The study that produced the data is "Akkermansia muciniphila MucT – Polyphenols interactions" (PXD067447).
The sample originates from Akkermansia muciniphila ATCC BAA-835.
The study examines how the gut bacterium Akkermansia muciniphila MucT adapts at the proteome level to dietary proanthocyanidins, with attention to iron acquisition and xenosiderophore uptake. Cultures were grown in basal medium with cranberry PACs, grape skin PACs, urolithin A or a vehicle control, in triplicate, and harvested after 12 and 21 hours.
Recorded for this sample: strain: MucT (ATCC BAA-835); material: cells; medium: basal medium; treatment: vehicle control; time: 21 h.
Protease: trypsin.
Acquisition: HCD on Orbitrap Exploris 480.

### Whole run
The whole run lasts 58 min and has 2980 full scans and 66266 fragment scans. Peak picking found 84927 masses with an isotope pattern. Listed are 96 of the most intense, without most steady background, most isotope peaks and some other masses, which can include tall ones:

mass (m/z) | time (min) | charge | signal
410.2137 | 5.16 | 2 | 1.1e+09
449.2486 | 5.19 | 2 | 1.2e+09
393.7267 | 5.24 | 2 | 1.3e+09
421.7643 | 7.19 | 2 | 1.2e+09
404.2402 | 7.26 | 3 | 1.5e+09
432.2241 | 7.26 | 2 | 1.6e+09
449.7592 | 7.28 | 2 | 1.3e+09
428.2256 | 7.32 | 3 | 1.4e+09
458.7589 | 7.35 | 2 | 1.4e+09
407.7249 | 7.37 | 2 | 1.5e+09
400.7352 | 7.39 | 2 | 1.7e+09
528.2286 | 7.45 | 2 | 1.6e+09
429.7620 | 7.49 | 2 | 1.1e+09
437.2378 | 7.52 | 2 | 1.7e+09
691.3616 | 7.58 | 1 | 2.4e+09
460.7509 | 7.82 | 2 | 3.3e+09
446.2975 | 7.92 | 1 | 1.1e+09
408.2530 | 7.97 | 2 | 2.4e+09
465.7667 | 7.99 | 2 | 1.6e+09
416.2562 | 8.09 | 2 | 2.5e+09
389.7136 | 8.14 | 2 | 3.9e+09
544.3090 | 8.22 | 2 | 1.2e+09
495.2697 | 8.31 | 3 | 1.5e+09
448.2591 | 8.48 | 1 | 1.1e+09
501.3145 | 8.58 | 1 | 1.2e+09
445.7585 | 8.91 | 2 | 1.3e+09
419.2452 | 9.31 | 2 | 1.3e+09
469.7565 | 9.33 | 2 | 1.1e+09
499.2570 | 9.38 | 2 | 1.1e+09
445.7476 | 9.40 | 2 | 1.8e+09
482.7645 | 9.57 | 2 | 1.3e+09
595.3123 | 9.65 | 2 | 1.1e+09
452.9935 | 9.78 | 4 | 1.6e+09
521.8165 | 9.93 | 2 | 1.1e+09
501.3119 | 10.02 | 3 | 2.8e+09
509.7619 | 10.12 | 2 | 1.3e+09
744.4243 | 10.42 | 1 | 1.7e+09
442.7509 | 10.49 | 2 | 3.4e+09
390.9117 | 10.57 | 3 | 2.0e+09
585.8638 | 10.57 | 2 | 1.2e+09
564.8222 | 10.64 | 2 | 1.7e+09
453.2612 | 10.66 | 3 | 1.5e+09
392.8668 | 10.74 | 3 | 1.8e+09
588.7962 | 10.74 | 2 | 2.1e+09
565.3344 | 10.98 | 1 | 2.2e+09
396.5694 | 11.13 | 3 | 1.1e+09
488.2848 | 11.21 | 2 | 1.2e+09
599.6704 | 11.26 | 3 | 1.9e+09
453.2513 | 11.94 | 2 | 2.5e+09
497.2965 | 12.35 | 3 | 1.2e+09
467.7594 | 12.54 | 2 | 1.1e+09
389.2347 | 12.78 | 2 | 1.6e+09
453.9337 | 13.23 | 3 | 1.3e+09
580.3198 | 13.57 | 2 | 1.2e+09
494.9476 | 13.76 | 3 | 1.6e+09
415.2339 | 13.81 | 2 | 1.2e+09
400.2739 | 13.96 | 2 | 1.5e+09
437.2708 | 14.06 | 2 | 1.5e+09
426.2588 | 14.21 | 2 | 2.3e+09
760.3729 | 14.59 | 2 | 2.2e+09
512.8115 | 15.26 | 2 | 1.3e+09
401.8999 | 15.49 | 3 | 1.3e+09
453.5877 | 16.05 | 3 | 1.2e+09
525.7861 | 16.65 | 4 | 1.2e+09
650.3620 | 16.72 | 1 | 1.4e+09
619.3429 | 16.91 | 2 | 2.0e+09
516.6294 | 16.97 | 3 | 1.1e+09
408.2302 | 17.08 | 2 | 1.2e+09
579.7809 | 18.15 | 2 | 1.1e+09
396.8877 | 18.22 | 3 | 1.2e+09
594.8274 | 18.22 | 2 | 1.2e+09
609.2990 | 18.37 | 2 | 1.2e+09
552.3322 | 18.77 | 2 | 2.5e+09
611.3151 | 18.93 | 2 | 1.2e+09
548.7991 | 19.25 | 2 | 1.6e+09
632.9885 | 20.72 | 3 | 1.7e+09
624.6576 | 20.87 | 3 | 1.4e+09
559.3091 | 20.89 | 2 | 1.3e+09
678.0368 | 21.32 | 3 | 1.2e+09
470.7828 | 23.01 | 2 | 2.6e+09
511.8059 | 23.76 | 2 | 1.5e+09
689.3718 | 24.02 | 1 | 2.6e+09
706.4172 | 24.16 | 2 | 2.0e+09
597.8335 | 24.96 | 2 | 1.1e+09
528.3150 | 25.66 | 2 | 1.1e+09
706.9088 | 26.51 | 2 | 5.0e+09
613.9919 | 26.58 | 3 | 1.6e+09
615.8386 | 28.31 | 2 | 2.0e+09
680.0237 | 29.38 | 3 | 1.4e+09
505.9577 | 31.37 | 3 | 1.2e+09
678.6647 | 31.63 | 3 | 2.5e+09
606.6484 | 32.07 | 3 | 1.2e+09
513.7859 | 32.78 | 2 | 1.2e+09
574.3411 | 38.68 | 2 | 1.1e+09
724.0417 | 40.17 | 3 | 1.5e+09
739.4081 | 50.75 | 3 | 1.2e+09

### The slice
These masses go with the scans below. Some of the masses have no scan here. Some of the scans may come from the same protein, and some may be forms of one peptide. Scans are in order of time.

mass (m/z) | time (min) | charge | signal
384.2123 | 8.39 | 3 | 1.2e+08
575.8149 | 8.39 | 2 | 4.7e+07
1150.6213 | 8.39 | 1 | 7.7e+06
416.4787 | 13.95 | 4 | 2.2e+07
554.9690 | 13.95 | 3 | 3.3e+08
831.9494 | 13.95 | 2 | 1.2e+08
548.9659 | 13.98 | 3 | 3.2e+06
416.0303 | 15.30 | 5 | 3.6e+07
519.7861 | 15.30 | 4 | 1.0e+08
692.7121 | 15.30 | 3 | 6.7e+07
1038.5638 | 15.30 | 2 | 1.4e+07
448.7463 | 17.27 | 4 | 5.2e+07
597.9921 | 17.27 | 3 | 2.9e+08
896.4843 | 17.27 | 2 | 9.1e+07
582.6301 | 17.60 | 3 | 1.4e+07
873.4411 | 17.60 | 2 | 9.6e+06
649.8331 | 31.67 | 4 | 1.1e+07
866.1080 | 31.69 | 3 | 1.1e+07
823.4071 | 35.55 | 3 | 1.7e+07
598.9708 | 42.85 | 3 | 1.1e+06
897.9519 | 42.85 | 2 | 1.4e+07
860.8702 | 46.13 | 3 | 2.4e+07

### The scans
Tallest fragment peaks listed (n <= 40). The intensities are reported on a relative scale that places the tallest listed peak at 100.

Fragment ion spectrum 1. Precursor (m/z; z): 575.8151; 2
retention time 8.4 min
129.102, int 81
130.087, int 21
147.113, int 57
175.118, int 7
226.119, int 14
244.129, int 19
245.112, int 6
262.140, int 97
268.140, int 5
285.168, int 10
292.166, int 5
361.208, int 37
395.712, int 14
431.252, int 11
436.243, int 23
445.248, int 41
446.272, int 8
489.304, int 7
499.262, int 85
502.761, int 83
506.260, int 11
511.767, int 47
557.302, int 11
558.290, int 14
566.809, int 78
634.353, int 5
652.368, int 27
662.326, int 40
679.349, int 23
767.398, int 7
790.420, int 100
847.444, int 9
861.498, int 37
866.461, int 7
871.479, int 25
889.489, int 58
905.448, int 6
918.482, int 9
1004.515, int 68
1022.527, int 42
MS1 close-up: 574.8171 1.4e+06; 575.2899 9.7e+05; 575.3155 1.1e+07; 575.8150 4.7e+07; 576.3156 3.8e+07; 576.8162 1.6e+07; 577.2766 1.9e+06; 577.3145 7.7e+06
Fragment assignments:
mz,ion
790.420,b7+
262.140,y2+
499.262,b5+
502.761,b9++
129.102,y1-H2O+
566.809,precursor-H2O++
1004.515,b9+
889.489,b8+
147.113,y1+
445.248,b8++
662.326,b6+
861.498,a8+
361.208,y3+
652.368,y5+
871.479,b8-H2O+
436.243,b8-H2O++
130.087,y1-NH3+
244.129,y2-H2O+
395.712,b7++
506.260,int. VDYK
285.168,b3+
866.461,y7+
489.304,y4+
767.398,y6+
245.112,y2-NH3+
292.166,int. YK
268.140,b3-NH3+
634.353,y5-H2O+
Matches:
1) AGRVDYKVDK: 99%
Protein: Large ribosomal subunit protein uL1 (rplA, B2UQY5)

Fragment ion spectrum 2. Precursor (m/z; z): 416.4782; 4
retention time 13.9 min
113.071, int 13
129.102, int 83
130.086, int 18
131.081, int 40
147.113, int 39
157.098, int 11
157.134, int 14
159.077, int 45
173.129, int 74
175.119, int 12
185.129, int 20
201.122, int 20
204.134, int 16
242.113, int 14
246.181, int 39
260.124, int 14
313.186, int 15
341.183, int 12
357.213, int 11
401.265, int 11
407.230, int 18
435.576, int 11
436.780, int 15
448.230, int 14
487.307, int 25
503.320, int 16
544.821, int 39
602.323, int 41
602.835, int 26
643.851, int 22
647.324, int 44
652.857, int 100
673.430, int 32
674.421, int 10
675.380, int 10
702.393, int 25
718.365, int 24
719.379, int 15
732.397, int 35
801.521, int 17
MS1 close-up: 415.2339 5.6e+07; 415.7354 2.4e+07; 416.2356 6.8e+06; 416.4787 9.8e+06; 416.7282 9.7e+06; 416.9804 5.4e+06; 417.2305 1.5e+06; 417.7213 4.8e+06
Fragment assignments:
mz,ion
652.857,y12++
129.102,y1-H2O+
173.129,int. TV-CO
159.077,b2+
131.081,a2+
246.181,y2+
147.113,y1+
544.821,y10++
673.430,y6+
487.307,y9++
702.393,y13++
643.851,y12-H2O++
201.122,int. TV
130.086,y1-NH3+
801.521,y7+
503.320,y4+
436.780,y8++
242.113,b3-H2O+
260.124,b3+
341.183,b4-H2O+
357.213,y3-H2O+
401.265,y7++
435.576,y12+++
Matches:
1) TGTVTDDTAKAVKEVK: 99%
Protein: Large ribosomal subunit protein uL1 (rplA, B2UQY5)

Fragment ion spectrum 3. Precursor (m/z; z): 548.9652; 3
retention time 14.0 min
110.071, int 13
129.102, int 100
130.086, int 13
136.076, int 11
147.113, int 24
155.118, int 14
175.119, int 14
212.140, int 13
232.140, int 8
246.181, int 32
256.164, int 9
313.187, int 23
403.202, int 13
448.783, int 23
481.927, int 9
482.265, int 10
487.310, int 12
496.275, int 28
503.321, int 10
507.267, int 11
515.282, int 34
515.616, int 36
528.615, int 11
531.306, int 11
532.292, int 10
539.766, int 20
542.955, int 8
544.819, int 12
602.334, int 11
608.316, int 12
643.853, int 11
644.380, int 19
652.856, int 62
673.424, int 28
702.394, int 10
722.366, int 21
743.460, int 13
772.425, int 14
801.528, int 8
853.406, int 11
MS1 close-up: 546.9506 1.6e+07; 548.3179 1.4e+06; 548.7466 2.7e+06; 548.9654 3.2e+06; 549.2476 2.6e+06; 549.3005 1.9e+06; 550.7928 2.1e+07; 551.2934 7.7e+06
Compared with scan 2, the neutral mass is about 18.01 Da lighter. Shared peaks include that scan's y2+, y4+, y6+, y7+, y9++, y10++, y12++ and y13++.
Fragment assignments:
mz,ion
129.102,y1-H2O+
652.856,y12++
515.616,y15+++ isotope
515.282,y15+++
246.181,y2+
496.275,y14+++
673.424,y6+
147.113,y1+
772.425,y15++
130.086,y1-NH3+
544.819,y10++
487.310,y9++
602.334,y11++
643.853,y12-H2O++
702.394,y13++
503.321,y4+
542.955,precursor-H2O+++
801.528,y7+
Matches:
1) TGT[Dehydrated]VTDDTAKAVKEVK: 65%
2) T[Dehydrated]GTVTDDTAKAVKEVK: 15%
3) TGTVT[Dehydrated]DDTAKAVKEVK: 5%
The fragments leave the site open.
Protein: Large ribosomal subunit protein uL1 (rplA, B2UQY5)

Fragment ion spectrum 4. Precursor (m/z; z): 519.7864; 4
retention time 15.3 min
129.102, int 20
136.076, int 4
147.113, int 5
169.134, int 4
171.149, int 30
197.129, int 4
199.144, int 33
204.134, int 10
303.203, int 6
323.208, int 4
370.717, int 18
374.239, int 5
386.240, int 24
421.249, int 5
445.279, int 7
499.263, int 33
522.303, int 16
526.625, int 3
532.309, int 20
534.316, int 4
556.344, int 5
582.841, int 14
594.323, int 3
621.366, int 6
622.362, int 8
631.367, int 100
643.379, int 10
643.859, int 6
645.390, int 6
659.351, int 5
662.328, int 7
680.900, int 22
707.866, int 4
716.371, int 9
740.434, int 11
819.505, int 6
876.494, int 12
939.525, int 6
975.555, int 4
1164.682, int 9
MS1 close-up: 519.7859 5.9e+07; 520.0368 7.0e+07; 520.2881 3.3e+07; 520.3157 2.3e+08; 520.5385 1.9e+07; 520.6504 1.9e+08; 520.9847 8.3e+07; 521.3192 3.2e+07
Against scan 1, the neutral mass is about 925.50 Da heavier. Recurring here: that scan's b5+, b6+ and y1+.
Fragment assignments:
mz,ion
499.263,b5+
129.102,y1-H2O+
532.309,y6+
204.134,y2+
716.371,b13++
445.279,y5+
662.328,b6+
643.859,y13++
303.203,y3+
645.390,y7+
374.239,y4+
659.351,b12++
147.113,y1+
707.866,b13-NH3++
136.076,Imm-Y
526.625,y15+++
594.323,y12++
Matches:
1) AGRVDYKVDKNANISAAVGK: 99%
Protein: Large ribosomal subunit protein uL1 (rplA, B2UQY5)
Probable co-eluting peptide: VVVPPKGAAPSAVPAAK [z=3] - b2+ 199.144, y4+ 386.240, y6+ 556.344, y7+ 643.379, y8+ 740.434, b9+ 819.505, y11+ 939.525, y13+ 1164.682

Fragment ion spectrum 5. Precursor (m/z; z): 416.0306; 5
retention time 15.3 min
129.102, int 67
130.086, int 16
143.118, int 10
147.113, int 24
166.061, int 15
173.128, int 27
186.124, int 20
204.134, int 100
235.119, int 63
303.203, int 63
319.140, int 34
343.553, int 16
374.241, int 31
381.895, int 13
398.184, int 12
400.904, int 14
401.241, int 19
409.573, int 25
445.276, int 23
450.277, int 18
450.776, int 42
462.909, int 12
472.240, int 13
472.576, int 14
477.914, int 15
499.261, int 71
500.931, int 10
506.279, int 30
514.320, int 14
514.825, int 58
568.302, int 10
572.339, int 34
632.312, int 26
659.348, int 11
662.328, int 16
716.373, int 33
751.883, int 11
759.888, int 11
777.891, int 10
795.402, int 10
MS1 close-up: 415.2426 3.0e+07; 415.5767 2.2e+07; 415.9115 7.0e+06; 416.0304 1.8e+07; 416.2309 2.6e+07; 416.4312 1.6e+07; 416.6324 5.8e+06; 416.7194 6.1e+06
The same neutral mass as scan 4, in a different charge state and at about the same time. The peaks in common include that scan's b6+, b12++, b13++, y1+, y2+, y3+, y4+ and y5+.
Fragment assignments:
mz,ion
204.134,y2+
499.261,b5+
129.102,y1-H2O+
303.203,y3+
716.373,b13++
374.241,y4+
147.113,y1+
445.276,y5+
186.124,y2-H2O+
130.086,y1-NH3+
662.328,b6+
477.914,b13+++
659.348,b12++
568.302,b16+++
Matches:
1) AGRVDYKVDKNANISAAVGK: 90%
Protein: Large ribosomal subunit protein uL1 (rplA, B2UQY5)

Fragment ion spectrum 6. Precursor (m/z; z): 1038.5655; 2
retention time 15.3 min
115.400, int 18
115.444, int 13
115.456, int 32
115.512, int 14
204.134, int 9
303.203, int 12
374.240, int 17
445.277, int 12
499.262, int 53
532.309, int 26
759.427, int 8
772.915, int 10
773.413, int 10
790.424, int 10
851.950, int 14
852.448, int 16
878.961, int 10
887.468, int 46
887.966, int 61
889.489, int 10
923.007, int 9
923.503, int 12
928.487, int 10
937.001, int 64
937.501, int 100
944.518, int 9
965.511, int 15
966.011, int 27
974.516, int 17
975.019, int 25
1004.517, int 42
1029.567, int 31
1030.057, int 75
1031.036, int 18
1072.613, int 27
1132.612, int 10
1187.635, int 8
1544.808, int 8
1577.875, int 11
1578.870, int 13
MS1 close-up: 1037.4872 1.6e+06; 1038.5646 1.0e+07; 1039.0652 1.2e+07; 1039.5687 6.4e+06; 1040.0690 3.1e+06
Same neutral mass as scan 4, in a different charge state and at about the same time. Recurring here: scan 4's b5+, y2+, y3+, y4+, y5+ and y6+.
Fragment assignments:
mz,ion
937.501,b18++ isotope
1030.057,precursor-NH3++
937.001,b18++
887.966,y17-NH3++
499.262,b5+
887.468,b17++
1004.517,b9+
1029.567,precursor-H2O++
1072.613,y11+
966.011,y18-NH3++
532.309,y6+
374.240,y4+
852.448,b16++ isotope
965.511,b19++
851.950,b16++
1578.870,y15+ isotope
445.277,y5+
303.203,y3+
1577.875,y15+
928.487,b18-NH3++
878.961,b17-NH3++
790.424,b7+
1132.612,b10+
889.489,b8+
773.413,b14++ isotope
772.915,b14++
944.518,y10+
204.134,y2+
1187.635,y12+
1544.808,b14+
759.427,y8+
Matches:
1) AGRVDYKVDKNANISAAVGK: 99%
Protein: Large ribosomal subunit protein uL1 (rplA, B2UQY5)

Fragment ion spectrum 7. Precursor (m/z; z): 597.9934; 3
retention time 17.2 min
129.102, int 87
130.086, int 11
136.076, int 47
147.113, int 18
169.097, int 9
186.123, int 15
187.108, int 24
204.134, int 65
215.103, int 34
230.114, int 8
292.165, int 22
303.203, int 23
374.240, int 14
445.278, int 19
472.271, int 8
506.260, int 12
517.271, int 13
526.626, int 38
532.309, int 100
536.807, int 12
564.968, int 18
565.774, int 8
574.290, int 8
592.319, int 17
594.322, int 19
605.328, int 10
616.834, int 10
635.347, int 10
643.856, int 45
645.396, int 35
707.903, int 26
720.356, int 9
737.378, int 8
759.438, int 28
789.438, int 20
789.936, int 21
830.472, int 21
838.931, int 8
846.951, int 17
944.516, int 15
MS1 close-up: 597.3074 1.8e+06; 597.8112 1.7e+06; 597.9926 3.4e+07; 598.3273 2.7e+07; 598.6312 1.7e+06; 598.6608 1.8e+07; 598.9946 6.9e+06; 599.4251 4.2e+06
Compared with scan 6, this peptide measures about 284.16 Da lighter. The peaks in common include that scan's y2+, y3+, y4+, y5+, y6+, y8+ and y10+. Shifted by that mass: that scan's b5+ to 215.103 (b2+ here), b7+ to 506.260 (b4+ here), b8+ to 605.328 (b5+ here), b9+ to 720.356 (b6+ here).
Fragment assignments:
mz,ion
532.309,y6+
129.102,y1-H2O+
204.134,y2+
136.076,Imm-Y
643.856,y13++
526.626,y15+++
645.396,y7+
215.103,b2+
759.438,y8+
707.903,y14++
187.108,a2+
303.203,y3+
292.165,int. YK
789.936,y15++ isotope
830.472,y9+
789.438,y15++
445.278,y5+
594.322,y12++
564.968,y16+++
147.113,y1+
846.951,y16++
592.319,precursor-NH3+++
944.516,y10+
186.123,y2-H2O+
374.240,y4+
517.271,b9++
536.807,y11++
506.260,b4+
130.086,y1-NH3+
635.347,y13-NH3++
605.328,b5+
720.356,b6+
230.114,int. SAA
565.774,b10-NH3++
472.271,y14+++
574.290,b10++
Matches:
1) VDYKVDKNANISAAVGK: 99%
Protein: Large ribosomal subunit protein uL1 (rplA, B2UQY5)

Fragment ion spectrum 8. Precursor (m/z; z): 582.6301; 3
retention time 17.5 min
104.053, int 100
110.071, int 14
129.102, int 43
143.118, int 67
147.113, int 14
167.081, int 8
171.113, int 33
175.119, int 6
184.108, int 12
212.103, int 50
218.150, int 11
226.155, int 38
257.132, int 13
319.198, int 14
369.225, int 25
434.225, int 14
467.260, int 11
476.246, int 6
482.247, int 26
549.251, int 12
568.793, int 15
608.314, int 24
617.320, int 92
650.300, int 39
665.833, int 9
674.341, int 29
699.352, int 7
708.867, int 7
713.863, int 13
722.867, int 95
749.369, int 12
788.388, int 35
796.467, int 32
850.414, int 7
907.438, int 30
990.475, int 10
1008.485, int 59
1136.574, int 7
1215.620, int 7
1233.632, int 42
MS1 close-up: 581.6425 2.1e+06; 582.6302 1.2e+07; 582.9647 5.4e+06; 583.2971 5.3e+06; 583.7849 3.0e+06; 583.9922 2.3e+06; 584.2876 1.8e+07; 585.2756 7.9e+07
Fragment assignments:
mz,ion
104.053,Imm-M
722.867,y14++
617.320,y12++
143.118,a2+
1008.485,y10+
212.103,int. PN
129.102,y1-H2O+
1233.632,y12+
650.300,y6+
226.155,int. PK
788.388,y15++
171.113,b2+
907.438,y9+
674.341,y13++
482.247,y14+++
608.314,y12-H2O++
568.793,y11++
319.198,y3+
147.113,y1+
434.225,y4+
713.863,y14-H2O++
749.369,y7+
549.251,y5+
184.108,int. PN-CO
218.150,y2+
990.475,y10-H2O+
665.833,y13-NH3++
1136.574,y11+
850.414,y8+
1215.620,y12-H2O+
Matches:
1) GLMPNPKTGTVTDDTAK: 99%
Protein: Large ribosomal subunit protein uL1 (rplA, B2UQY5)

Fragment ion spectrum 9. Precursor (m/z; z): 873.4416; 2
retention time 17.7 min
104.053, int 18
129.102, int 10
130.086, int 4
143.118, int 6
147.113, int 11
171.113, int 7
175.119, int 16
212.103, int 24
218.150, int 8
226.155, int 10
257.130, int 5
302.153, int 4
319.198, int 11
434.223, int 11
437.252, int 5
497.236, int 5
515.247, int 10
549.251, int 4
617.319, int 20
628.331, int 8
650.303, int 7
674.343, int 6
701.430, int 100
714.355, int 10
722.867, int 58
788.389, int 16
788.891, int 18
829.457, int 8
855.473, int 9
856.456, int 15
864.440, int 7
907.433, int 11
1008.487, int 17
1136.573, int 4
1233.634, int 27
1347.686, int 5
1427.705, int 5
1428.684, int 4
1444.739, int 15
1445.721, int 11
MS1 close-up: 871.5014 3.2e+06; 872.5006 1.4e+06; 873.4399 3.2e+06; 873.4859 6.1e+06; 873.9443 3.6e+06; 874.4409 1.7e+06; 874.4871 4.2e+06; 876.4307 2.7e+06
Same neutral mass as scan 8, in a different charge state and at about the same time. Shared peaks include that scan's y9+, y10+, y11+, y12+, y12++, y13++, y14++ and y15++.
Fragment assignments:
mz,ion
722.867,y14++
1233.634,y12+
212.103,int. PN
617.319,y12++
104.053,Imm-M
788.891,y15++ isotope
1008.487,y10+
788.389,y15++
1444.739,y14+
907.433,y9+
147.113,y1+
319.198,y3+
434.223,y4+
714.355,b14++
129.102,y1-H2O+
226.155,int. PK
218.150,y2+
171.113,b2+
864.440,precursor-H2O++
650.303,y6+
674.343,y13++
143.118,a2+
1427.705,b14+
1347.686,y13+
437.252,int. PNPK
130.086,y1-NH3+
302.153,b3+
549.251,y5+
1136.573,y11+
Matches:
1) GLMPNPKTGTVTDDTAK: 99%
Protein: Large ribosomal subunit protein uL1 (rplA, B2UQY5)

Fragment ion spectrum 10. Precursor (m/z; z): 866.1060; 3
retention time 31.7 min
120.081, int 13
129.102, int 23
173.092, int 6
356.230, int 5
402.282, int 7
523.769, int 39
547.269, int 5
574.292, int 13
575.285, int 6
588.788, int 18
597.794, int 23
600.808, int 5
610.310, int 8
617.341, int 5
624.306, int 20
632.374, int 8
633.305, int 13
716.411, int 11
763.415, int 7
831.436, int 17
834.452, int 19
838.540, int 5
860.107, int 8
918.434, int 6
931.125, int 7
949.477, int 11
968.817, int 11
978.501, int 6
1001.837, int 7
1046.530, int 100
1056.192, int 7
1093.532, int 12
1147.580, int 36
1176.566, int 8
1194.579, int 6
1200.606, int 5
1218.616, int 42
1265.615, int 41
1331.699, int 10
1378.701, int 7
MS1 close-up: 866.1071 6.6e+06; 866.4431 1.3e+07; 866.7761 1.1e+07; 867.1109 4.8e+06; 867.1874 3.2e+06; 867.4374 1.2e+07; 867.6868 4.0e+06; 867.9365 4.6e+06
Fragment assignments:
mz,ion
1046.530,y9+
1218.616,y11+
1265.615,b12+
523.769,y9++
1147.580,y10+
597.794,b11++
129.102,y1-H2O+
624.306,b12-H2O++
834.452,y7+
588.788,b11-H2O++
831.436,b8+
120.081,Imm-F
574.292,y10++
1093.532,b10+
716.411,b7+
949.477,y8+
1331.699,y12+
1176.566,b11-H2O+
860.107,precursor-H2O+++
632.374,y5+
763.415,y6+
402.282,y3+
1378.701,b13+
978.501,b9+
1194.579,b11+
173.092,int. TA
617.341,b6+
600.808,y11-H2O++
356.230,b3+
1200.606,y11-H2O+
547.269,b10++
Matches:
1) KVQGGFVDFDTAIATPDAMTEVRK: 99%
Protein: Large ribosomal subunit protein uL1 (rplA, B2UQY5)

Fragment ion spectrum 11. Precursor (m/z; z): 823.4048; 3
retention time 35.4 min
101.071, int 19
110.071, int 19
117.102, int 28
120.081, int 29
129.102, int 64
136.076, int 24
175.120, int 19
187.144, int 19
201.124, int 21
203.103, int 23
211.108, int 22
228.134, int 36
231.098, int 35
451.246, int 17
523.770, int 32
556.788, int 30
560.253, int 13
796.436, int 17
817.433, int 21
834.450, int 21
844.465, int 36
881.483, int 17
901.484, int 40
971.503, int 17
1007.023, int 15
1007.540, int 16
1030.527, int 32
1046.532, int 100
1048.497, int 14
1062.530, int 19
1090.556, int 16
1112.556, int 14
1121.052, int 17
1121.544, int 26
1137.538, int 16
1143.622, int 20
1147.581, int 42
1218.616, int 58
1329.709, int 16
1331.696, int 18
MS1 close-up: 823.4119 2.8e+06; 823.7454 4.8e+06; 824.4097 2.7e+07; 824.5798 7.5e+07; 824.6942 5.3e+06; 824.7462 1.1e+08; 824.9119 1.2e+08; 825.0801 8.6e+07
Against scan 10, the neutral mass is about 128.10 Da lighter. Shared peaks include scan 10's y7+, y9+, y9++, y10+, y11+ and y12+.
Fragment assignments:
mz,ion
1046.532,y9+
129.102,y1-H2O+
1218.616,y11+
1147.581,y10+
228.134,b2+
523.770,y9++
120.081,Imm-F
1121.544,y21++ isotope
211.108,b2-NH3+
834.450,y7+
817.433,y7-NH3+
101.071,Imm-Q
1331.696,y12+
1121.052,y21++
Matches:
1) VQGGFVDFDTAIATPDAMTEVRK: 90%
Protein: Large ribosomal subunit protein uL1 (rplA, B2UQY5)

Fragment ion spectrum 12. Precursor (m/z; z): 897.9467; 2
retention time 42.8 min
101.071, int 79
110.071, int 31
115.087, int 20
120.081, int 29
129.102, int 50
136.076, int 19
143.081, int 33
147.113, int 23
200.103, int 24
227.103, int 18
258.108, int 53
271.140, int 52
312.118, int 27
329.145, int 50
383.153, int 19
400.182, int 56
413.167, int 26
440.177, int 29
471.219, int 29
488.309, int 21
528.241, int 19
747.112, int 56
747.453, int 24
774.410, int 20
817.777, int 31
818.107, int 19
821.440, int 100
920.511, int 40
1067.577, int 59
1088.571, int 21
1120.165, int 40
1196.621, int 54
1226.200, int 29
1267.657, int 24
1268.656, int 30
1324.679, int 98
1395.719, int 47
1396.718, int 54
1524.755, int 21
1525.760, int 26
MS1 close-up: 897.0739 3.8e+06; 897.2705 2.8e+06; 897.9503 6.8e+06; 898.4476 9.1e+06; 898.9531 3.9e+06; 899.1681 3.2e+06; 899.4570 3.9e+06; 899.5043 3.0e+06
Fragment assignments:
mz,ion
821.440,y7+
1324.679,y12+
101.071,Imm-Q
1067.577,y9+
400.182,b4+
1396.718,y13+ isotope
1196.621,y10+
258.108,int. QE
271.140,b3+
129.102,y1-H2O+
329.145,int. AQE
1395.719,y13+
920.511,y8+
143.081,b2+
1268.656,y11+ isotope
471.219,b5+
120.081,Imm-F
1525.760,y14+ isotope
1267.657,y11+
200.103,int. AQ
147.113,y1+
1524.755,y14+
488.309,y4+
115.087,a2+
528.241,b6+
383.153,b4-NH3+
Matches:
1) AAQEAGAEFVGFEDLIK: 99%
Protein: Large ribosomal subunit protein uL1 (rplA, B2UQY5)

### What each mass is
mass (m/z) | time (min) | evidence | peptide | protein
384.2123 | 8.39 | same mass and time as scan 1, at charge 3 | AGRVDYKVDK | rplA
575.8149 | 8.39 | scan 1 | AGRVDYKVDK | rplA
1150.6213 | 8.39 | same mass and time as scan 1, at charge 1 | AGRVDYKVDK | rplA
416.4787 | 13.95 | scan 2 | TGTVTDDTAKAVKEVK | rplA
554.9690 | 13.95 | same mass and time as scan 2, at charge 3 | TGTVTDDTAKAVKEVK | rplA
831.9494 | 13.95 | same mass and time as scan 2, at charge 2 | TGTVTDDTAKAVKEVK | rplA
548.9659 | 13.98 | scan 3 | TGT[Dehydrated]VTDDTAKAVKEVK (site uncertain) | rplA
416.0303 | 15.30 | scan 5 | AGRVDYKVDKNANISAAVGK | rplA
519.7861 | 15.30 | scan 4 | AGRVDYKVDKNANISAAVGK | rplA
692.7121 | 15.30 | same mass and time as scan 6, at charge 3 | AGRVDYKVDKNANISAAVGK | rplA
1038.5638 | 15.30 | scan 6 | AGRVDYKVDKNANISAAVGK | rplA
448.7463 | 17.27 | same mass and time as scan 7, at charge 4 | VDYKVDKNANISAAVGK | rplA
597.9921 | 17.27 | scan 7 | VDYKVDKNANISAAVGK | rplA
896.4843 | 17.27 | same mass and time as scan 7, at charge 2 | VDYKVDKNANISAAVGK | rplA
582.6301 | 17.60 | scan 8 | GLMPNPKTGTVTDDTAK | rplA
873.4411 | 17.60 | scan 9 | GLMPNPKTGTVTDDTAK | rplA
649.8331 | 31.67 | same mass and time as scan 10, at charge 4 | KVQGGFVDFDTAIATPDAMTEVRK | rplA
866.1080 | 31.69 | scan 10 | KVQGGFVDFDTAIATPDAMTEVRK | rplA
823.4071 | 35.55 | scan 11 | VQGGFVDFDTAIATPDAMTEVRK | rplA
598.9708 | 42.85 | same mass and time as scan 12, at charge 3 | AAQEAGAEFVGFEDLIK | rplA
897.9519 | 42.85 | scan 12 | AAQEAGAEFVGFEDLIK | rplA
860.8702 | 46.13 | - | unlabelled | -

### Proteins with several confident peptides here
- Scans 1, 2, 3, 4, 5, 6, 7, 8, 9, 10, 11 and 12: 8 peptides of Large ribosomal subunit protein uL1 (rplA, B2UQY5). These scans cover residues 87-127 and 136-178 of its 233 residues.